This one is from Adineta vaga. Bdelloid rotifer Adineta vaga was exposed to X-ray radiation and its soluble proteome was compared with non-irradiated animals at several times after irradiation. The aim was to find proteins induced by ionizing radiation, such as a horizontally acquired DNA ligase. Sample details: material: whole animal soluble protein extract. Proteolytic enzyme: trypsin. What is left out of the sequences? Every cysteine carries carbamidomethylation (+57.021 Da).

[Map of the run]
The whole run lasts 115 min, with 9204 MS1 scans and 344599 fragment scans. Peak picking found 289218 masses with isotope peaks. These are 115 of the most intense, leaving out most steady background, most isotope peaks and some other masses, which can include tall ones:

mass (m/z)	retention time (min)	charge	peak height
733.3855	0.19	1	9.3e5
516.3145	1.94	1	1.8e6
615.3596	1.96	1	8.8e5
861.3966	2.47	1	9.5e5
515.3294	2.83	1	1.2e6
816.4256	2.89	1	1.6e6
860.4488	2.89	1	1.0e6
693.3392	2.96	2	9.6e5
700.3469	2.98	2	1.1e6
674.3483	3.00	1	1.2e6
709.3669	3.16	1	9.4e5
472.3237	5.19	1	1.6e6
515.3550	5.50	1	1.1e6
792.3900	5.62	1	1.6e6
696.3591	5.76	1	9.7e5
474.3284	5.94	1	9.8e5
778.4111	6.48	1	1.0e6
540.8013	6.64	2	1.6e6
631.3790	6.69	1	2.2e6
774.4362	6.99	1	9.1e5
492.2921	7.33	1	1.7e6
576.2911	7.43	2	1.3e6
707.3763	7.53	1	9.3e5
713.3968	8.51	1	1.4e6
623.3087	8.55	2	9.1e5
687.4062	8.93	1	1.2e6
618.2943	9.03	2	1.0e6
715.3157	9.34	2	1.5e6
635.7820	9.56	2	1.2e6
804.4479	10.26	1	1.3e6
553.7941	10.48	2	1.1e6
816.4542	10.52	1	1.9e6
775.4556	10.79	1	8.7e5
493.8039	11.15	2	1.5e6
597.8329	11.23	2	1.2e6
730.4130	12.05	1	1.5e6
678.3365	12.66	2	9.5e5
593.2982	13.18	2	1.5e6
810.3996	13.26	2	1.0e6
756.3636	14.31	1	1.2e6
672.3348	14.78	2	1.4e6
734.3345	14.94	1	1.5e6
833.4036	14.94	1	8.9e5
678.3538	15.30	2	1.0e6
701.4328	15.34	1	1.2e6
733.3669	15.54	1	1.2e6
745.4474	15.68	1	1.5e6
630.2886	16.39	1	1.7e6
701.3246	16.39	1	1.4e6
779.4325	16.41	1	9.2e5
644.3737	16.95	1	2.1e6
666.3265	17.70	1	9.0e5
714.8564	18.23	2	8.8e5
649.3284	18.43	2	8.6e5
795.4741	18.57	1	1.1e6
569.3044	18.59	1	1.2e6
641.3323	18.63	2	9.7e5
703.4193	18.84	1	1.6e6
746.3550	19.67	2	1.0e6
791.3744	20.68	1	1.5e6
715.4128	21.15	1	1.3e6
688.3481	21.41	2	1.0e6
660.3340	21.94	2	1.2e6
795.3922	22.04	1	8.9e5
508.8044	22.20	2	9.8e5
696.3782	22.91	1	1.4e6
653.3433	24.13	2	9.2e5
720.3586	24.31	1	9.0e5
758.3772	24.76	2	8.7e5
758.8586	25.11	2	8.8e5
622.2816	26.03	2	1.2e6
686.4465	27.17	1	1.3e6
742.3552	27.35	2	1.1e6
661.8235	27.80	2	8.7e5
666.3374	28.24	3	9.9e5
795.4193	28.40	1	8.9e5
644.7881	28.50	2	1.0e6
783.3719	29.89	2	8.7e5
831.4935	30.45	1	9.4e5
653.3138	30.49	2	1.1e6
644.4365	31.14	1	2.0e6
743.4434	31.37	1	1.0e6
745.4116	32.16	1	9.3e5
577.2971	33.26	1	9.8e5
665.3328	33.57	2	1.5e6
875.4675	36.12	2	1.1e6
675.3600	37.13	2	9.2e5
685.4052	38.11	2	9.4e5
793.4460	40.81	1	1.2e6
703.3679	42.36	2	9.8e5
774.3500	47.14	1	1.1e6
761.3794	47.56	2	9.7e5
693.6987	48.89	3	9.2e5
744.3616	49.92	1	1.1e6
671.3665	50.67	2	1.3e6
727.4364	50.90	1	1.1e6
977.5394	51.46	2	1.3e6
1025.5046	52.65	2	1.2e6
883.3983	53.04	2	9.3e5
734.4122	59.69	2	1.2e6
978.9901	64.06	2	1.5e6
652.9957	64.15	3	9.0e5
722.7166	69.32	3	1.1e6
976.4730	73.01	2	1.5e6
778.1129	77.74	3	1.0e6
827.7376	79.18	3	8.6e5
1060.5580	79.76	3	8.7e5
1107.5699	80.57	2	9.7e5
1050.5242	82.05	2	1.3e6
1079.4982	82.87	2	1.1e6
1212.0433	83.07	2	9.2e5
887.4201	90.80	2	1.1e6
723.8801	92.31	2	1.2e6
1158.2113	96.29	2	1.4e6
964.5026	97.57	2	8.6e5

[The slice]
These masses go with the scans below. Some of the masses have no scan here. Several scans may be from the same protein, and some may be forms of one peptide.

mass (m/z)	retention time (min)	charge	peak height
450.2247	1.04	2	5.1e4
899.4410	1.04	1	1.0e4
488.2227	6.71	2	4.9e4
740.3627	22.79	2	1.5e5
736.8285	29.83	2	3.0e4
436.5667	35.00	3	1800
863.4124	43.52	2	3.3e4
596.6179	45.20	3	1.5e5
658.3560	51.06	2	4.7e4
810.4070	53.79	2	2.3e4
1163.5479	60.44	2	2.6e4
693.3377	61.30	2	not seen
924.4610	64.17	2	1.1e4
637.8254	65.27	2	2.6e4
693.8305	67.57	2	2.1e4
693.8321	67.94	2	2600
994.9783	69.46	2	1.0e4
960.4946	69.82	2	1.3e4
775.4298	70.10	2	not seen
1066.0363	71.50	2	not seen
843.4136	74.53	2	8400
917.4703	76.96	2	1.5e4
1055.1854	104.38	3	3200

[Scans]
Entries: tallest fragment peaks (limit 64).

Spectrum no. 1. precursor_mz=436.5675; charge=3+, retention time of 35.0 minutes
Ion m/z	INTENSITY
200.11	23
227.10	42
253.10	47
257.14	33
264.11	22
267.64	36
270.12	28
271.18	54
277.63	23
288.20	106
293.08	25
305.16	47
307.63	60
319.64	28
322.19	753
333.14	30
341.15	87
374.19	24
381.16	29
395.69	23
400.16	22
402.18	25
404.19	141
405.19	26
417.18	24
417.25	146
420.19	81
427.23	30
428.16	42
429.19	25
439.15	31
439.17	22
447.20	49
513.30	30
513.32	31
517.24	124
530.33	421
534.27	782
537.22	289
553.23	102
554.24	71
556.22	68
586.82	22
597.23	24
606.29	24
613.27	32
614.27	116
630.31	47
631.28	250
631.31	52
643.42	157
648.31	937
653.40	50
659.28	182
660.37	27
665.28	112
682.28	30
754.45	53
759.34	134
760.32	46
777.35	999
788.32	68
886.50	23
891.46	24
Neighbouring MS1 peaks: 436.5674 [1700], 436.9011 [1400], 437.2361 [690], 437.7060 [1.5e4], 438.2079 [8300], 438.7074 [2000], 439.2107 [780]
Putative peptide: HFHDQIIELR 95%
From: Vacuolar protein sorting-associated protein 51 homolog (IZO911_LOCUS30131, A0A818L9N7, Adineta steineri)
Marked peaks: 257.14 = a2 | 271.18 = y2-NH3 | 288.20 = y2 | 333.14 = b5^2+ | 381.16 = int HDQ | 400.16 = int FHD | 404.19 = b3-H2O | 417.25 = y3 | 513.30 = y4-NH3 | 530.33 = y4 | 537.22 = b4 | 643.42 = y5 | 665.28 = b5 | 754.45 = y6-NH3 | 886.50 = y7 | 891.46 = b7

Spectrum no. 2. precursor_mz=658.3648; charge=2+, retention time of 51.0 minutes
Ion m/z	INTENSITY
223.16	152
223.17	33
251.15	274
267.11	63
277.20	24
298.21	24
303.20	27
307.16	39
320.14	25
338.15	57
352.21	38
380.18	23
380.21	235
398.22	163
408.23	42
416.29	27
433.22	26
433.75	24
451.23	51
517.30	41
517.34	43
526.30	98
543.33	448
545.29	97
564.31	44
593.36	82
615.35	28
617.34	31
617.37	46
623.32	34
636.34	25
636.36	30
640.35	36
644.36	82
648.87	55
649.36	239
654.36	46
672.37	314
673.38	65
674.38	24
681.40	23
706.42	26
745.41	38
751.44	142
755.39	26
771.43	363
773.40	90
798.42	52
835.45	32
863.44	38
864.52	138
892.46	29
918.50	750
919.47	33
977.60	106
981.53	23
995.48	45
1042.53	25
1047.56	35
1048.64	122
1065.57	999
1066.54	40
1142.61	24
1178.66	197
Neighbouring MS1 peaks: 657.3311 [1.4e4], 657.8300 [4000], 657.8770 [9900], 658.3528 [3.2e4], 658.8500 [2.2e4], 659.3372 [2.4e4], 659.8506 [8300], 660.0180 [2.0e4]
Putative peptide: HLFFVEPTAVR 99%
From: Glycoside hydrolase family 5 domain-containing protein (EDS130_LOCUS37689, A0A815MQB6, Adineta ricciae)
Marked peaks: 223.16 = a2 | 251.15 = b2 | 380.21 = b3-H2O | 398.22 = b3 | 517.30 = a4 | 526.30 = y5-NH3 | 543.33 = y5 | 545.29 = b4 | 644.36 = b5 | 649.36 = precursor-H2O^2+ | 654.36 = y6-H2O | 672.37 = y6 | 745.41 = a6 | 755.39 = b6-H2O | 771.43 = y7 | 773.40 = b6 | 918.50 = y8 | 1042.53 = b9 | 1047.56 = y9-H2O | 1065.57 = y9 | 1178.66 = y10

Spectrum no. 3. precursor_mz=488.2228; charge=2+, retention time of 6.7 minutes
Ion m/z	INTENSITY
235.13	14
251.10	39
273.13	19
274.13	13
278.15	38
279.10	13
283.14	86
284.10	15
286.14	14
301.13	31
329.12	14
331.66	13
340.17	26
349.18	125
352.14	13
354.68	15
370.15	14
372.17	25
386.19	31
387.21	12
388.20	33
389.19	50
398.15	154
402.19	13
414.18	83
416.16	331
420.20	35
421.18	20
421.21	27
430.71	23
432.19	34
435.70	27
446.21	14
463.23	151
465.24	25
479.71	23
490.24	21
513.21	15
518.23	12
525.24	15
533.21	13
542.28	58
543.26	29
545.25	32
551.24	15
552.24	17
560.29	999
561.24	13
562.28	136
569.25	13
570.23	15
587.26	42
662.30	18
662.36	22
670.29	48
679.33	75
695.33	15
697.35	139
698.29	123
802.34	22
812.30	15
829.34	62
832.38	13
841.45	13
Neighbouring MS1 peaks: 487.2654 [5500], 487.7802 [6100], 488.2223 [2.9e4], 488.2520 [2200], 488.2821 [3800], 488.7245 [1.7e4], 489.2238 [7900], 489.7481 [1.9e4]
Putative peptide: DYHPGQMK 99%
From: histidine--tRNA ligase (EDS130_LOCUS2279, A0A813PIA6, Adineta ricciae)
Marked peaks: 251.10 = a2 | 273.13 = int YH-CO | 278.15 = y2 | 279.10 = b2 | 283.14 = int PGQ | 301.13 = int YH | 349.18 = y6^2+ | 388.20 = y3-H2O | 389.19 = y3-NH3 | 398.15 = b3-H2O | 414.18 = int PGQM | 416.16 = b3 | 420.20 = int HPGQ | 430.71 = y7^2+ | 446.21 = y4-NH3 | 463.23 = y4 | 479.71 = precursor-NH3^2+ | 513.21 = b4 | 543.26 = y5-NH3 | 560.29 = y5 | 570.23 = b5 | 670.29 = a6 | 697.35 = y6 | 698.29 = b6 | 812.30 = b7-NH3 | 829.34 = b7

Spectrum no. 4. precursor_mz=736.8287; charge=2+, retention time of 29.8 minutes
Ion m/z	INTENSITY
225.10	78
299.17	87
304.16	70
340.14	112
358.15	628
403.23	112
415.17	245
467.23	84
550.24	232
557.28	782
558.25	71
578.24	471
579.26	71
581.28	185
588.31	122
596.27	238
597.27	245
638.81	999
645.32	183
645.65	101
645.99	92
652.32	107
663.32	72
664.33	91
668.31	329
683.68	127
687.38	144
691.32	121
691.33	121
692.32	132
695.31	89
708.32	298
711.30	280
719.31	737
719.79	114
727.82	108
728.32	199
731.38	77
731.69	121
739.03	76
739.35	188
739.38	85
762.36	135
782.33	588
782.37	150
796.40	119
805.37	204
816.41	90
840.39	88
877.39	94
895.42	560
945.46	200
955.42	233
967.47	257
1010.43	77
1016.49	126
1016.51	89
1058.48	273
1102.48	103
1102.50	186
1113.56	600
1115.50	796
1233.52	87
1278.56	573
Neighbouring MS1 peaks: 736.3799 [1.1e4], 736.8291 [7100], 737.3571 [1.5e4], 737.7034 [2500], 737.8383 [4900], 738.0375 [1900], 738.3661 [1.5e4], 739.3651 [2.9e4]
Putative peptide: GHYGYIADEYER 99%
From: Glycoside hydrolase family 5 domain-containing protein (EDS130_LOCUS37689, A0A815MQB6, Adineta ricciae)
Marked peaks: 304.16 = y2 | 340.14 = b3-H2O | 358.15 = b3 | 415.17 = b4 | 467.23 = y3 | 550.24 = a5 | 558.25 = y9^2+ | 578.24 = b5 | 596.27 = y4 | 691.32 = b6 | 708.32 = y11^2+ | 711.30 = y5 | 727.82 = precursor-H2O^2+ | 728.32 = precursor-NH3^2+ | 762.36 = b7 | 782.33 = y6 | 877.39 = b8 | 895.42 = y7 | 1058.48 = y8 | 1115.50 = y9 | 1278.56 = y10

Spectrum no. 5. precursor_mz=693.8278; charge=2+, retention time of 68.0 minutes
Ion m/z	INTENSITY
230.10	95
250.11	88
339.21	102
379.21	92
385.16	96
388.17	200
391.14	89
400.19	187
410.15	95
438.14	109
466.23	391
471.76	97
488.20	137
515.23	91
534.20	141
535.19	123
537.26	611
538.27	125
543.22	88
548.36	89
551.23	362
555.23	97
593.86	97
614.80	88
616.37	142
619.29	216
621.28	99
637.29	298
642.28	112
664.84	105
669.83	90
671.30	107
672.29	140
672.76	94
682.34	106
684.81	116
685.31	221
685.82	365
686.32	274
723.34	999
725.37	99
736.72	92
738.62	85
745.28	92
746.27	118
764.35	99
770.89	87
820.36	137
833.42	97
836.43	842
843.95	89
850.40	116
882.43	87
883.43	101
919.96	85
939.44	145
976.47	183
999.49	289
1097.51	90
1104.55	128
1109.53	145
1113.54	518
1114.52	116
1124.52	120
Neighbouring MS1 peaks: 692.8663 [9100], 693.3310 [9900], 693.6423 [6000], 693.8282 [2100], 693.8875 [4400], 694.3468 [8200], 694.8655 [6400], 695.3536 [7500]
Putative peptide: LCNYLWAN[Deamidated]GFK 90%
From: histidine--tRNA ligase (EDS130_LOCUS2279, A0A813PIA6, Adineta ricciae)
Marked peaks: 388.17 = b3 | 438.14 = int CNY | 466.23 = y4 | 534.20 = b4-NH3 | 537.26 = y5 | 551.23 = b4 | 637.29 = y10^2+ | 685.31 = precursor-NH3^2+ | 723.34 = y6 | 836.43 = y7 | 850.40 = b6 | 999.49 = y8 | 1113.54 = y9

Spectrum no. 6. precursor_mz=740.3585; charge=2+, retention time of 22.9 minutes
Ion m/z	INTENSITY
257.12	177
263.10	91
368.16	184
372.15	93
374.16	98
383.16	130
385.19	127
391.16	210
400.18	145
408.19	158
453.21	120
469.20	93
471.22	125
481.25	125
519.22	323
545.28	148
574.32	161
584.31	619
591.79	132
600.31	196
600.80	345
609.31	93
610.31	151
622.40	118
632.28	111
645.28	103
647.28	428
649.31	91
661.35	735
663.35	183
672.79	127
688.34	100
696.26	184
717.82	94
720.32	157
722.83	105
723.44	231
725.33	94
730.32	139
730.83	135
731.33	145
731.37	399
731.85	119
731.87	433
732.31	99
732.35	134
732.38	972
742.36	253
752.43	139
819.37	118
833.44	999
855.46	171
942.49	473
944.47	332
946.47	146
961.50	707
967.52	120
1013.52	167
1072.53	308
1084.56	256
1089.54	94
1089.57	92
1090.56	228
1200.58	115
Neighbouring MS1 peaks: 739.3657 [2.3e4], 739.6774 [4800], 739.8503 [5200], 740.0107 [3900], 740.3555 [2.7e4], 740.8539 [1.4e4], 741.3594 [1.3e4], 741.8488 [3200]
Putative peptide: FDQQQTASNDVVK 99%
From: Vacuolar protein sorting-associated protein 51 homolog (IZO911_LOCUS30131, A0A818L9N7, Adineta steineri)
Marked peaks: 257.12 = int QQ | 263.10 = b2 | 385.19 = int QQQ | 391.16 = b3 | 481.25 = y9^2+ | 519.22 = b4 | 545.28 = y10^2+ | 574.32 = y5 | 600.31 = y11-H2O^2+ | 600.80 = y11-NH3^2+ | 609.31 = y11^2+ | 647.28 = b5 | 661.35 = y6 | 730.32 = b6-H2O | 731.85 = precursor-NH3^2+ | 732.35 = precursor-NH3^2+ iso1 | 732.38 = y7 | 819.37 = b7 | 833.44 = y8 | 944.47 = y9-NH3 | 961.50 = y9 | 1072.53 = y10-NH3 | 1089.54 = y10 | 1200.58 = y11-NH3

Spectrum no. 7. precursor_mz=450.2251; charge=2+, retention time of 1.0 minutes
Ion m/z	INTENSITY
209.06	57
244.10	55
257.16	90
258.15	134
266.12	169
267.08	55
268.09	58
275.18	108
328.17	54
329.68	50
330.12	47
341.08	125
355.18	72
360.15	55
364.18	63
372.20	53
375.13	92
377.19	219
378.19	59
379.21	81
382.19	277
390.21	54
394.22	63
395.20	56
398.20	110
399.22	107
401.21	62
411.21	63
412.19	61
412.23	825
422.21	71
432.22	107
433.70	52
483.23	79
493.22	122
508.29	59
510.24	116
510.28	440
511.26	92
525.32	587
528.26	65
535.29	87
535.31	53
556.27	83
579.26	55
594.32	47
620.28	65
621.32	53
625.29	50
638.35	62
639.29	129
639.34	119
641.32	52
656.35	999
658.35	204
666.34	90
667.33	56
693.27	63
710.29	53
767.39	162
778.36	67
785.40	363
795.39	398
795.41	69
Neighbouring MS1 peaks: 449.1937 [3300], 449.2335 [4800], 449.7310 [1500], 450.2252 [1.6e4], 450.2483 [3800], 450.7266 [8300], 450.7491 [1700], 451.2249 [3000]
Putative peptide: NEMIHQK 99%
From: histidine--tRNA ligase (EDS130_LOCUS2279, A0A813PIA6, Adineta ricciae)
Marked peaks: 244.10 = b2 | 258.15 = y2-NH3 | 266.12 = int HQ | 275.18 = y2 | 375.13 = b3 | 379.21 = int IHQ | 382.19 = int MIH | 395.20 = y3-NH3 | 412.23 = y3 | 508.29 = y4-NH3 | 525.32 = y4 | 625.29 = b5 | 639.34 = y5-NH3 | 656.35 = y5 | 767.39 = y6-H2O | 785.40 = y6

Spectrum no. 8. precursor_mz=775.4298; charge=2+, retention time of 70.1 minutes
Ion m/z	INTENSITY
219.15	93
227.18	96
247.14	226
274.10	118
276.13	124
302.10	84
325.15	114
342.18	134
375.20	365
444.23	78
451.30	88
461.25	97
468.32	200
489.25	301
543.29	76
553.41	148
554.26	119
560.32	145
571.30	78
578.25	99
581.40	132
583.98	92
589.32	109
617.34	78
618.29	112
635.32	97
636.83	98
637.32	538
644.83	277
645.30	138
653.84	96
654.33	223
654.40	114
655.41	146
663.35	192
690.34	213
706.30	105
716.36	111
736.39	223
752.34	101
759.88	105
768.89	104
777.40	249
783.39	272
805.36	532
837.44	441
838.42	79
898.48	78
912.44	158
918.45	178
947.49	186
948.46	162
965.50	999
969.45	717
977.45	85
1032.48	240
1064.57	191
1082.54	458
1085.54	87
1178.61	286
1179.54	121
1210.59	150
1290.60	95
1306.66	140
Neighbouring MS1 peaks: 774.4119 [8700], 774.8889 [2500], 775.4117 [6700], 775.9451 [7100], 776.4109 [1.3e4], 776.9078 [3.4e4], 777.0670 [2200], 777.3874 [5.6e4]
Putative peptide: LLLQLGESSDYLAK 90%
From: Vacuolar protein sorting-associated protein 51 homolog (IZO911_LOCUS30131, A0A818L9N7, Adineta steineri)
Marked peaks: 227.18 = b2 | 274.10 = int GES | 451.30 = b4-NH3 | 468.32 = b4 | 553.41 = a5 | 581.40 = b5 | 653.84 = y12-NH3^2+ | 783.39 = y7 | 912.44 = y8 | 969.45 = y9 | 1082.54 = y10 | 1210.59 = y11 | 1306.66 = y12-NH3

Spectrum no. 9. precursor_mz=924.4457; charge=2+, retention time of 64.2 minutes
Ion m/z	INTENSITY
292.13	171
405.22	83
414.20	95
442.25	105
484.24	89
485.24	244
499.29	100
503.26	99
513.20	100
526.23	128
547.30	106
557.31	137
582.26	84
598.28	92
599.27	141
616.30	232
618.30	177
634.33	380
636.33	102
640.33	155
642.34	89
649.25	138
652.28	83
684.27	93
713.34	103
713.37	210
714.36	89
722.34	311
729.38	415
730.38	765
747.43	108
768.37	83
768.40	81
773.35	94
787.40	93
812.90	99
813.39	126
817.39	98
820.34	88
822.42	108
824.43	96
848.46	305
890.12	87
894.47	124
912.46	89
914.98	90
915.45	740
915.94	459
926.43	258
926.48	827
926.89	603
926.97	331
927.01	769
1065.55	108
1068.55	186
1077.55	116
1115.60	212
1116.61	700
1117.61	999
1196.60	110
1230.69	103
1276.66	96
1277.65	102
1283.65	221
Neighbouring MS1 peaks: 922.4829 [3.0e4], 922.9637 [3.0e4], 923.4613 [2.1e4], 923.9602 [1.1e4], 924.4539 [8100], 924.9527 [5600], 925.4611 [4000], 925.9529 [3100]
Putative peptide: QYICSQGYTLSQMLR 99%
From: Vacuolar protein sorting-associated protein 51 homolog (IZO911_LOCUS30131, A0A818L9N7, Adineta steineri)
Marked peaks: 292.13 = b2 | 405.22 = b3 | 547.30 = y4 | 634.33 = y5 | 652.28 = b5 | 713.34 = y12-H2O^2+ | 722.34 = y12^2+ | 730.38 = y6-NH3 | 747.43 = y6 | 820.34 = b7-NH3 | 848.46 = y7 | 915.45 = precursor-H2O^2+ | 915.94 = precursor-NH3^2+ | 1068.55 = y9 | 1196.60 = y10 | 1283.65 = y11

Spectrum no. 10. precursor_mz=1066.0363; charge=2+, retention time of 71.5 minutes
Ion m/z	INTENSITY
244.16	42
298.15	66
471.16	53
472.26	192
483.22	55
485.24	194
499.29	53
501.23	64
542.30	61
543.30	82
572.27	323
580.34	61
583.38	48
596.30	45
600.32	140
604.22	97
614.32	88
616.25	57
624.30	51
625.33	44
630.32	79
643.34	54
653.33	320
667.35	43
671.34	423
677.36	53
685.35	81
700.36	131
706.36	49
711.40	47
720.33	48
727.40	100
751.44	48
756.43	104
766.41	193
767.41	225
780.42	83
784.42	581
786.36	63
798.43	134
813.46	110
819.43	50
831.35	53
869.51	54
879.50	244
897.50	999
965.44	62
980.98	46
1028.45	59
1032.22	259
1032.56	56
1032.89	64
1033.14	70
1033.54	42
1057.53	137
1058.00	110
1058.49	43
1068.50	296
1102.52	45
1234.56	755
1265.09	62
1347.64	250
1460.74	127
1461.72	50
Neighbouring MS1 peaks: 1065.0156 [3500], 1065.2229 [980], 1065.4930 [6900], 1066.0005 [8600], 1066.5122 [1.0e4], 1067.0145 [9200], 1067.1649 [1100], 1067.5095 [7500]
Putative peptide: AVEGQSVLLPCETFGAPMPK 99%
From: Uncharacterized protein (XAT740_LOCUS25998, A0A814ZPF3, Adineta ricciae)
Marked peaks: 244.16 = y2 | 472.26 = y4 | 485.24 = b5 | 543.30 = y5 | 572.27 = b6 | 600.32 = y6 | 643.34 = a7 | 653.33 = b7-H2O | 671.34 = b7 | 756.43 = a8 | 766.41 = b8-H2O | 784.42 = b8 | 869.51 = a9 | 879.50 = b9-H2O | 897.50 = b9 | 980.98 = y18^2+ | 1057.53 = precursor-NH3^2+ | 1234.56 = y11 | 1347.64 = y12 | 1460.74 = y13

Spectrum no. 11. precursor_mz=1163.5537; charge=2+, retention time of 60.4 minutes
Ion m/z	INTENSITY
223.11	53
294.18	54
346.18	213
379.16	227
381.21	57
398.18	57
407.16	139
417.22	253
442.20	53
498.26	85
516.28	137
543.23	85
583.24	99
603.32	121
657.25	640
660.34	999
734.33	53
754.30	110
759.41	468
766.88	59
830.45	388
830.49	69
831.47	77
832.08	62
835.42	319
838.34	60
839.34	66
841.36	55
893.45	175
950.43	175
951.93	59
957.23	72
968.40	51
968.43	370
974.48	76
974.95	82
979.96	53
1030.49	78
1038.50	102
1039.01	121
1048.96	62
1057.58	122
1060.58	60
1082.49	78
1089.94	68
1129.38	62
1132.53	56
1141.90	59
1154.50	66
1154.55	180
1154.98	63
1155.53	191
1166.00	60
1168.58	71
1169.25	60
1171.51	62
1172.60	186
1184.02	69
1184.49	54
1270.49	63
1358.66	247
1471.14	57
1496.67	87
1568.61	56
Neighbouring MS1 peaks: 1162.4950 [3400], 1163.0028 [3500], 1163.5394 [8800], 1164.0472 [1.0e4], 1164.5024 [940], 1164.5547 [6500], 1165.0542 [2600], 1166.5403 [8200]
Putative peptide: QYQYNSALGEDQVAVGSVAGGGR 99%
From: histidine--tRNA ligase (EDS130_LOCUS2279, A0A813PIA6, Adineta ricciae)
Marked peaks: 346.18 = y4 | 417.22 = y5 | 516.28 = y6 | 583.24 = b4 | 603.32 = y7 | 660.34 = y8 | 759.41 = y9 | 830.45 = y10 | 838.34 = b7-NH3 | 950.43 = b8-H2O | 968.43 = b8 | 1057.58 = y12 | 1154.50 = b10 | 1154.55 = precursor-H2O^2+ | 1172.60 = y13 | 1358.66 = y15 | 1496.67 = b13

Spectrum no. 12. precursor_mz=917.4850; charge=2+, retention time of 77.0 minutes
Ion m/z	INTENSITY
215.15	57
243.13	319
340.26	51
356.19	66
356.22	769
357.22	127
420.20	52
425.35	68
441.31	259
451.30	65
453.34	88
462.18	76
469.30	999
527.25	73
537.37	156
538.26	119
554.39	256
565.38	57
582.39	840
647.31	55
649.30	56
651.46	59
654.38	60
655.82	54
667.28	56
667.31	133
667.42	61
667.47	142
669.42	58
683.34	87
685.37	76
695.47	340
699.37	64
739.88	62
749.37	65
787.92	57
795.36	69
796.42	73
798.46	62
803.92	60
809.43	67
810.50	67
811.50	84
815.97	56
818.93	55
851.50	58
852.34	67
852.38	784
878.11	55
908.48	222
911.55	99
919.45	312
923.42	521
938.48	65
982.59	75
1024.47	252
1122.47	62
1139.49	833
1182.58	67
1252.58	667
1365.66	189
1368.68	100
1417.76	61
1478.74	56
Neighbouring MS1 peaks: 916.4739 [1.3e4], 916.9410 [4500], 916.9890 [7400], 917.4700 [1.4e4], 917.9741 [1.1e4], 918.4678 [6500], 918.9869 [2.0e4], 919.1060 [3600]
Putative peptide: IELLLIDTAGQEEYAR 99%
From: Uncharacterized protein (EDS130_LOCUS9321, A0A813Z0R1, Adineta ricciae)
Marked peaks: 243.13 = b2 | 340.26 = int LLL | 356.22 = b3 | 441.31 = a4 | 451.30 = b4-H2O | 453.34 = int LLLI | 469.30 = b4 | 538.26 = y4 | 554.39 = a5 | 582.39 = b5 | 649.30 = y5-H2O | 667.31 = y5 | 667.47 = a6 | 683.34 = y12^2+ | 695.47 = b6 | 739.88 = y13^2+ | 787.92 = y14-NH3^2+ | 795.36 = y6 | 796.42 = y14^2+ | 810.50 = b7 | 852.38 = y7 | 908.48 = precursor-H2O^2+ | 911.55 = b8 | 923.42 = y8 | 982.59 = b9 | 1024.47 = y9 | 1122.47 = y10-NH3 | 1139.49 = y10 | 1252.58 = y11 | 1365.66 = y12 | 1478.74 = y13

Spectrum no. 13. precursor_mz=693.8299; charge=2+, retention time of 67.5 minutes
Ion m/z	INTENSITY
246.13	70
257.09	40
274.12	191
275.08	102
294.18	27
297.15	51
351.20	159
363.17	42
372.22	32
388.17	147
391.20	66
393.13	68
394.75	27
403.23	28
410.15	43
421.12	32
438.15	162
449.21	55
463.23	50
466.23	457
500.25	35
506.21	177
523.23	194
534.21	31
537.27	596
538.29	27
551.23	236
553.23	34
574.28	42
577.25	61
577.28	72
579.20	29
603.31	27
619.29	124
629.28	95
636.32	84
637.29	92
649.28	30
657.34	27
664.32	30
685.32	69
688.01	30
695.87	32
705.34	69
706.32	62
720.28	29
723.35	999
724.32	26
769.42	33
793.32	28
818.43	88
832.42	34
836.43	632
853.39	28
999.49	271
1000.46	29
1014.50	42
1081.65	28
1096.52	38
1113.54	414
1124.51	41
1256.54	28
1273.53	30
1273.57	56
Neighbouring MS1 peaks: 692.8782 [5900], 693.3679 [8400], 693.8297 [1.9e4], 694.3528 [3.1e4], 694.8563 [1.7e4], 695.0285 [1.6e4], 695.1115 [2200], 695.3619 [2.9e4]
The same precursor as scan 5 and at about the same time. Recurring here: that scan's b4, y4, y5, y6, y7, y8, y9 and y10^2+.
Putative peptide: LCNYLWAN[Deamidated]GFK 99%
From: histidine--tRNA ligase (EDS130_LOCUS2279, A0A813PIA6, Adineta ricciae)
Marked peaks: 246.13 = a2 | 274.12 = b2 | 275.08 = int CN | 294.18 = y2 | 351.20 = y3 | 388.17 = b3 | 391.20 = int NYL | 438.15 = int CNY | 449.21 = y4-NH3 | 463.23 = int YLW | 466.23 = y4 | 500.25 = y8^2+ | 523.23 = a4 | 534.21 = b4-NH3 | 537.27 = y5 | 551.23 = b4 | 577.28 = int NYLW | 636.32 = a5 | 637.29 = y10^2+ | 664.32 = b5 | 685.32 = precursor-NH3^2+ | 706.32 = y6-NH3 | 723.35 = y6 | 836.43 = y7 | 999.49 = y8 | 1096.52 = y9-NH3 | 1113.54 = y9 | 1256.54 = y10-NH3 | 1273.57 = y10

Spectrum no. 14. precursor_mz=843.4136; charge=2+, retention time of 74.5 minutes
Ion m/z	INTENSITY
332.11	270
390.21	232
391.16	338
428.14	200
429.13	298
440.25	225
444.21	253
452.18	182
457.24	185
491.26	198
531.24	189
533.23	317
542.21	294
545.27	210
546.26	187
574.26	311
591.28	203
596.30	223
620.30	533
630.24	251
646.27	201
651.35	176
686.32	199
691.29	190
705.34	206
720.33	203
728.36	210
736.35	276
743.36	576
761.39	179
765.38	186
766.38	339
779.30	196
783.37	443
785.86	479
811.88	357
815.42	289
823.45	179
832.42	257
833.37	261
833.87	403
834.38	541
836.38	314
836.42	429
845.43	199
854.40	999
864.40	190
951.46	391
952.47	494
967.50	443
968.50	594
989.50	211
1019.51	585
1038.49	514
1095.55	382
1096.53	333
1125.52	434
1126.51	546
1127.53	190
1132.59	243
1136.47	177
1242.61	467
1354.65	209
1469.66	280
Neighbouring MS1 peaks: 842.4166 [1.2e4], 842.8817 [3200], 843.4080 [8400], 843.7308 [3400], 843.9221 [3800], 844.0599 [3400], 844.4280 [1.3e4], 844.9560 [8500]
Putative peptide: SLNEFQLAYETWGK 99%
From: Large ribosomal subunit protein mL44 (EDS130_LOCUS17178, A0A814K032, Adineta ricciae)
Marked peaks: 390.21 = y3 | 391.16 = int NEF | 444.21 = b4 | 491.26 = y4 | 574.26 = b5-NH3 | 591.28 = b5 | 620.30 = y5 | 743.36 = y12^2+ | 783.37 = y6 | 832.42 = b7 | 854.40 = y7 | 967.50 = y8 | 1095.55 = y9 | 1242.61 = y10

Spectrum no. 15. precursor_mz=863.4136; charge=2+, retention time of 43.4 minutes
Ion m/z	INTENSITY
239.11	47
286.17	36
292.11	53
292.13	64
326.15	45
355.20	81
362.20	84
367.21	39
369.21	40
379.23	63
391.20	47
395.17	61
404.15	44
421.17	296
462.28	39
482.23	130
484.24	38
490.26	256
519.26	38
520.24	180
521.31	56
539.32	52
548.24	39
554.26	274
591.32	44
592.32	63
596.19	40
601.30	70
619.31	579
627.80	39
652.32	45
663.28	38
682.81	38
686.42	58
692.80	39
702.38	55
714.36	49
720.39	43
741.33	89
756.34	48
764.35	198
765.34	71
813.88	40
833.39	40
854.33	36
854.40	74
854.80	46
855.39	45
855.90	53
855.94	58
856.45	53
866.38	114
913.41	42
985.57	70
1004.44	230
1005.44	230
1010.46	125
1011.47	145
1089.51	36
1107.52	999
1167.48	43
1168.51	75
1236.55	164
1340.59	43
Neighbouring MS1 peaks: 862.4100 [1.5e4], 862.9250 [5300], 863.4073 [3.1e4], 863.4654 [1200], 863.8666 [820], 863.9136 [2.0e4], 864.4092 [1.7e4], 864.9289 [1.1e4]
Putative peptide: VVYQEPPTCGIDYGK 99%
From: Glycoside hydrolase family 5 domain-containing protein (EDS130_LOCUS37689, A0A815MQB6, Adineta ricciae)
Marked peaks: 292.13 = int YQ | 362.20 = b3 | 391.20 = int VYQ | 421.17 = int YQE | 482.23 = y4 | 490.26 = b4 | 520.24 = int VYQE | 554.26 = y10^2+ | 601.30 = b5-H2O | 619.31 = b5 | 652.32 = y6 | 682.81 = y12^2+ | 764.35 = y13^2+ | 813.88 = y14^2+ | 854.40 = precursor-H2O^2+ | 913.41 = y8 | 1010.46 = y9 | 1011.47 = y9 iso1 | 1089.51 = y10-H2O | 1107.52 = y10 | 1236.55 = y11

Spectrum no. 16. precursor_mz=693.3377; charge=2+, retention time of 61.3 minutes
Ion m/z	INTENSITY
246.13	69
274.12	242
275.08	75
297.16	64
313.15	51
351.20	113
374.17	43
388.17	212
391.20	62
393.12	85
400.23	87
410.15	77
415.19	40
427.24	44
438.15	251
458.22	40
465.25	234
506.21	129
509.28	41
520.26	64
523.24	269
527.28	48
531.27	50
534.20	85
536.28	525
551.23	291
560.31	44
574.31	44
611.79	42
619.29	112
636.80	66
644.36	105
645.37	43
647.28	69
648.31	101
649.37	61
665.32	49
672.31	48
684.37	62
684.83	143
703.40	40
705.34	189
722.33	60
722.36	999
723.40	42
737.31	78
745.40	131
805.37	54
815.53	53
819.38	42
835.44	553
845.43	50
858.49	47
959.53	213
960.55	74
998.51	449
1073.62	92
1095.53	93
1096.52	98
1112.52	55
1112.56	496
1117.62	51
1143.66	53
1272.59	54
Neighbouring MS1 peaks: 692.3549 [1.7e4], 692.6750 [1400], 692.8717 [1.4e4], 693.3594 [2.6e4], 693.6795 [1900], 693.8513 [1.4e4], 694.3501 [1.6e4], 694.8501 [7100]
Compared with scan 5, the neutral mass is about 0.98 Da lighter. Recurring here: that scan's b3 and b4. Moved by the same mass: that scan's y4 to 465.25, y5 to 536.28, y6 to 722.36, y7 to 835.44, y8 to 998.51.
Putative peptide: LCNYLWANGFK 99%
From: histidine--tRNA ligase (EDS130_LOCUS2279, A0A813PIA6, Adineta ricciae)
Marked peaks: 246.13 = a2 | 274.12 = b2 | 275.08 = int CN | 351.20 = y3 | 388.17 = b3 | 391.20 = int NYL | 438.15 = int CNY | 465.25 = y4 | 523.24 = a4 | 534.20 = b4-NH3 | 536.28 = y5 | 551.23 = b4 | 636.80 = y10^2+ | 647.28 = b5-NH3 | 684.83 = precursor-NH3^2+ | 705.34 = y6-NH3 | 722.36 = y6 | 835.44 = y7 | 998.51 = y8 | 1095.53 = y9-NH3 | 1096.52 = y9-NH3 iso1 | 1112.56 = y9 | 1272.59 = y10
Probably mixed in: SPQLTLTLMPQR/2 at m/z 692.89, with 313.15 = b3 | 400.23 = y3 | 527.28 = b5 | 531.27 = y4 | 644.36 = y5 | 745.40 = y6 | 858.49 = y7 | 959.53 = y8

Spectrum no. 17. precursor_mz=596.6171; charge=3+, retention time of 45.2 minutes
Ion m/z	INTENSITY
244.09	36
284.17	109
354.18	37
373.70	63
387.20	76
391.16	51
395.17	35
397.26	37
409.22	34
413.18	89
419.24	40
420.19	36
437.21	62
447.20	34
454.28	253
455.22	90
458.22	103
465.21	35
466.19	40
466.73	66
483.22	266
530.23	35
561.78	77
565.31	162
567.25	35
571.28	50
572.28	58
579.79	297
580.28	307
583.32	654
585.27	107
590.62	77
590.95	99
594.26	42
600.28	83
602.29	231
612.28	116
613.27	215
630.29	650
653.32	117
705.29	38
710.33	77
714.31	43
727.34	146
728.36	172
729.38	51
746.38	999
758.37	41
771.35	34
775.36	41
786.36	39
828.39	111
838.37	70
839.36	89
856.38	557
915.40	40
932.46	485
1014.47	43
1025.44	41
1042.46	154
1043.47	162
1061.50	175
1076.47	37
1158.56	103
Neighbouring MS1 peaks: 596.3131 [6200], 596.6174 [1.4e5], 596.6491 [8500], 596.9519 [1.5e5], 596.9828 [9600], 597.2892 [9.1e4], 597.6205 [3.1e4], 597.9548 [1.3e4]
Putative peptide: not identified

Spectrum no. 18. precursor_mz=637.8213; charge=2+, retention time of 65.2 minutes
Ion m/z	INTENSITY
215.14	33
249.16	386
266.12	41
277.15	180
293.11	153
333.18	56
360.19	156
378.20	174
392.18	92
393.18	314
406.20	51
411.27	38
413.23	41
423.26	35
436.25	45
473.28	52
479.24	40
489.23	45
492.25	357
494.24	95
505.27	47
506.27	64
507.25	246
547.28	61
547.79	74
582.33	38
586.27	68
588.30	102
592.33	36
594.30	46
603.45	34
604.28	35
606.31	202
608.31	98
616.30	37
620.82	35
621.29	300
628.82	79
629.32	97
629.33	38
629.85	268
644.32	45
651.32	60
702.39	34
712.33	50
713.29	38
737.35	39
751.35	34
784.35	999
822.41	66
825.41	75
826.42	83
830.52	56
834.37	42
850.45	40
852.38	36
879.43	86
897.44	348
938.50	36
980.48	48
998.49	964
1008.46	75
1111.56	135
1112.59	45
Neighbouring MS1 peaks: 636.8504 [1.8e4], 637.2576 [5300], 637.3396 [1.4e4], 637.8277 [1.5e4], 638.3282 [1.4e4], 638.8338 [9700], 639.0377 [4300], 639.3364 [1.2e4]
Putative peptide: unidentified

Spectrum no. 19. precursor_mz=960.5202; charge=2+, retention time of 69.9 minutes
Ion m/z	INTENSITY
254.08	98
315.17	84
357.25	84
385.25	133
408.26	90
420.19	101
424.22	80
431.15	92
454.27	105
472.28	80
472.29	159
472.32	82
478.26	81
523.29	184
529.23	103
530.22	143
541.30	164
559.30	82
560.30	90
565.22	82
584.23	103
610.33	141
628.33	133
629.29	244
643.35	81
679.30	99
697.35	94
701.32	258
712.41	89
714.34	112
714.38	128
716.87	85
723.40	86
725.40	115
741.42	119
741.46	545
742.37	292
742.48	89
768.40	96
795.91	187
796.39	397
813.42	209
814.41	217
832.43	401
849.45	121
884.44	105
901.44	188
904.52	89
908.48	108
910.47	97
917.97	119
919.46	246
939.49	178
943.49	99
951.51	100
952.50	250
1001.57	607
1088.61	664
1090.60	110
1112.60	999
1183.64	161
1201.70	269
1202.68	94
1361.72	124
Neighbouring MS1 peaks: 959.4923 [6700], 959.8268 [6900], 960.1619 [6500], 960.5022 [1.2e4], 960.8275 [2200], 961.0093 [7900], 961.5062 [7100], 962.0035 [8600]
Putative peptide: unassigned

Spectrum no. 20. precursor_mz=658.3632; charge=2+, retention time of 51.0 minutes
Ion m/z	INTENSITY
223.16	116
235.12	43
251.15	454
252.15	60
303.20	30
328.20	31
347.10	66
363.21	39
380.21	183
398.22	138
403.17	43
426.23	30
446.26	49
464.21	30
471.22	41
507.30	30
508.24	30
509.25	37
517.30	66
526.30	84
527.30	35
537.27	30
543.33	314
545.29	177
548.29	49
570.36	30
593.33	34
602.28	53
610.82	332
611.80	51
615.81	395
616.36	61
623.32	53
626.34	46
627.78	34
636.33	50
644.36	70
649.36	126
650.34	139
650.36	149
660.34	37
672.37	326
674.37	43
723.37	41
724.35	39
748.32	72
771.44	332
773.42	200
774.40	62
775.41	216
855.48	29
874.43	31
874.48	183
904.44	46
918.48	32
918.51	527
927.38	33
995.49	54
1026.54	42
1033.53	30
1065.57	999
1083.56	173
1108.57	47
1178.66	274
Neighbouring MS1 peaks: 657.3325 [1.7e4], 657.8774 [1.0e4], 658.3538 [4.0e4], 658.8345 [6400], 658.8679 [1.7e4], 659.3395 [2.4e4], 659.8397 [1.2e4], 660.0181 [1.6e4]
The same precursor as scan 2 and at about the same time. The peaks in common include scan 2's b4, b5, y5, y6, y7, y8, y9 and y10.
Putative peptide: HLFFVEPTAVR 99%
From: Glycoside hydrolase family 5 domain-containing protein (EDS130_LOCUS37689, A0A815MQB6, Adineta ricciae)
Marked peaks: 223.16 = a2 | 251.15 = b2 | 328.20 = y3-NH3 | 380.21 = b3-H2O | 398.22 = b3 | 517.30 = a4 | 526.30 = y5-NH3 | 543.33 = y5 | 545.29 = b4 | 616.36 = a5 | 626.34 = b5-H2O | 644.36 = b5 | 649.36 = precursor-H2O^2+ | 672.37 = y6 | 771.44 = y7 | 918.51 = y8 | 1065.57 = y9 | 1178.66 = y10

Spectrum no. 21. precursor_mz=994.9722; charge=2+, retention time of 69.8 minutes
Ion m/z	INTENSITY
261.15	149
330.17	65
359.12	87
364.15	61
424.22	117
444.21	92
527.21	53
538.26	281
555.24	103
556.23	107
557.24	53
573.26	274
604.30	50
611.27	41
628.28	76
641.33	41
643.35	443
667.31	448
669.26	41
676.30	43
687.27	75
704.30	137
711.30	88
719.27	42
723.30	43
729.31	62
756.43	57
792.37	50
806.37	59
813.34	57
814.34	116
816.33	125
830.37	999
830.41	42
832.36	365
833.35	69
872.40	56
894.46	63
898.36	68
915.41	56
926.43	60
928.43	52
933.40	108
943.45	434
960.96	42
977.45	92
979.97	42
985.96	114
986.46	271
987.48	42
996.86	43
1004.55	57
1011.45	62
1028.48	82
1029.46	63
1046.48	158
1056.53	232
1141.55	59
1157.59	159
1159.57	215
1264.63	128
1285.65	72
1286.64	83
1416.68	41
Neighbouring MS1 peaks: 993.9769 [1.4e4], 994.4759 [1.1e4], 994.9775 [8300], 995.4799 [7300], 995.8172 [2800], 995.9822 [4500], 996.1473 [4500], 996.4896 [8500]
Putative peptide: unidentified

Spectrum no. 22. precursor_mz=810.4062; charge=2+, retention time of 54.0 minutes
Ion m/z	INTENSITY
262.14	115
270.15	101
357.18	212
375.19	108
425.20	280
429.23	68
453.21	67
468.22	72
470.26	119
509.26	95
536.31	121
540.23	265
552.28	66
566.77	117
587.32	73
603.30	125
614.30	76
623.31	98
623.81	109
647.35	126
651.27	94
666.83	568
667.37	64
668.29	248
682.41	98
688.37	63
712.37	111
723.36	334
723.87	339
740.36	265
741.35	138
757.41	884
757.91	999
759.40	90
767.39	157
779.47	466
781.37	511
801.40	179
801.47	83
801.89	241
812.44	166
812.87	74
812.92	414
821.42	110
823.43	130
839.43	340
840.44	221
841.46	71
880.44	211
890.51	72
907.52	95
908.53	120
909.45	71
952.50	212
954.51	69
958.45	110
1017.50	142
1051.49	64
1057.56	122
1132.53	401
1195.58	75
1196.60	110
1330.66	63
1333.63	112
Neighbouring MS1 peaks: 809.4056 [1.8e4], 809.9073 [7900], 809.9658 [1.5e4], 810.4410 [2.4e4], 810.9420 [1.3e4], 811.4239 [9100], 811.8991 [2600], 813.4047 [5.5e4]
Putative peptide: unidentified

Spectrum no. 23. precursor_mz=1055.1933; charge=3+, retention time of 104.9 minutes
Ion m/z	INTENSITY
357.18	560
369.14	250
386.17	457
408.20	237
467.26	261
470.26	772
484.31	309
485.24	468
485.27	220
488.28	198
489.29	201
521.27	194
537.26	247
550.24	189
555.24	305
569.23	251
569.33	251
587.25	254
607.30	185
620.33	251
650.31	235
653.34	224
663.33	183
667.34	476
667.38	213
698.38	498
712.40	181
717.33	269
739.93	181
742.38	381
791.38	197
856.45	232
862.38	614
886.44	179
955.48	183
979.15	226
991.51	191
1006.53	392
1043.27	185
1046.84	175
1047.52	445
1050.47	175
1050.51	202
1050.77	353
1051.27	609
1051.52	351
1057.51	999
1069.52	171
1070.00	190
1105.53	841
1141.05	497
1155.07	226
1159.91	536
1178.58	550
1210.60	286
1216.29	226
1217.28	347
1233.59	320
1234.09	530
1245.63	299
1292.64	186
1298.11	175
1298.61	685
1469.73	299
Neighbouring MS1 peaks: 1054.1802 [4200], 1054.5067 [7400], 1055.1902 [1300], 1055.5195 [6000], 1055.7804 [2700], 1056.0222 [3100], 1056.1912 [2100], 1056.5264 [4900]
Putative peptide: VEQIVEWAAEQQVYVILDMHEDLYSR 90%
From: Glycoside hydrolase family 5 domain-containing protein (EDS130_LOCUS37689, A0A815MQB6, Adineta ricciae)
Marked peaks: 357.18 = b3 | 470.26 = b4 | 521.27 = y4-NH3 | 569.33 = b5 | 653.34 = y5 | 698.38 = b6 | 955.48 = b8 | 979.15 = y24^3+ | 1050.47 = y8 | 1069.52 = y17^2+ | 1233.59 = y20^2+ | 1234.09 = y20^2+ iso1 | 1298.11 = y21^2+

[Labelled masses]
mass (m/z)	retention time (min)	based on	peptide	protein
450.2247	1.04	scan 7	NEMIHQK	histidine--tRNA ligase (A0A813PIA6)
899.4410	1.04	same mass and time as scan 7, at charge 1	NEMIHQK	histidine--tRNA ligase (A0A813PIA6)
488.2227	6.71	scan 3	DYHPGQMK	histidine--tRNA ligase (A0A813PIA6)
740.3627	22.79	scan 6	FDQQQTASNDVVK	Vacuolar protein sorting-associated protein 51 homolog (A0A818L9N7)
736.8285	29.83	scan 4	GHYGYIADEYER	Glycoside hydrolase family 5 domain-containing protein (A0A815MQB6)
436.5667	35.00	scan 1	HFHDQIIELR	Vacuolar protein sorting-associated protein 51 homolog (A0A818L9N7)
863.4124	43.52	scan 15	VVYQEPPTCGIDYGK	Glycoside hydrolase family 5 domain-containing protein (A0A815MQB6)
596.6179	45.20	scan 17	unlabelled	-
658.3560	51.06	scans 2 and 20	HLFFVEPTAVR	Glycoside hydrolase family 5 domain-containing protein (A0A815MQB6)
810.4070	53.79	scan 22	unlabelled	-
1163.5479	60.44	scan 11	QYQYNSALGEDQVAVGSVAGGGR	histidine--tRNA ligase (A0A813PIA6)
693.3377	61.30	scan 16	LCNYLWANGFK	histidine--tRNA ligase (A0A813PIA6)
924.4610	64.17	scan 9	QYICSQGYTLSQMLR	Vacuolar protein sorting-associated protein 51 homolog (A0A818L9N7)
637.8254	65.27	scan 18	unlabelled	-
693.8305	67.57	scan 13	LCNYLWAN[Deamidated]GFK	histidine--tRNA ligase (A0A813PIA6)
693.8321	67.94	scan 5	LCNYLWAN[Deamidated]GFK	histidine--tRNA ligase (A0A813PIA6)
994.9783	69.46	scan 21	unlabelled	-
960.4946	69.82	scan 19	unlabelled	-
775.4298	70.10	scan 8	LLLQLGESSDYLAK	Vacuolar protein sorting-associated protein 51 homolog (A0A818L9N7)
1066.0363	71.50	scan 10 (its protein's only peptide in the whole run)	AVEGQSVLLPCETFGAPMPK	Uncharacterized protein (A0A814ZPF3) (rests on one peptide)
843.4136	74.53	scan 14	SLNEFQLAYETWGK	Large ribosomal subunit protein mL44 (A0A814K032)
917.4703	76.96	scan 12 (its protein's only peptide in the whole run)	IELLLIDTAGQEEYAR	Uncharacterized protein (A0A813Z0R1) (rests on one peptide)
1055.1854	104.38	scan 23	VEQIVEWAAEQQVYVILDMHEDLYSR	Glycoside hydrolase family 5 domain-containing protein (A0A815MQB6)

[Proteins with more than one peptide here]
- Scans 1, 6, 8 and 9: 4 peptides of Vacuolar protein sorting-associated protein 51 homolog (IZO911_LOCUS30131, A0A818L9N7, Adineta steineri). These scans cover residues 202-228, 414-423 and 614-628 of its 842 residues.
- Scans 2, 4, 15, 20 and 23: 4 peptides of Glycoside hydrolase family 5 domain-containing protein (EDS130_LOCUS37689, A0A815MQB6, Adineta ricciae). These scans cover residues 36-47, 85-99, 149-174 and 337-347 of its 666 residues.
- Scans 3, 5, 7, 11, 13 and 16: 4 peptides of histidine--tRNA ligase (EDS130_LOCUS2279, A0A813PIA6, Adineta ricciae). These scans cover residues 101-108, 289-295, 380-402 and 467-477 of its 560 residues.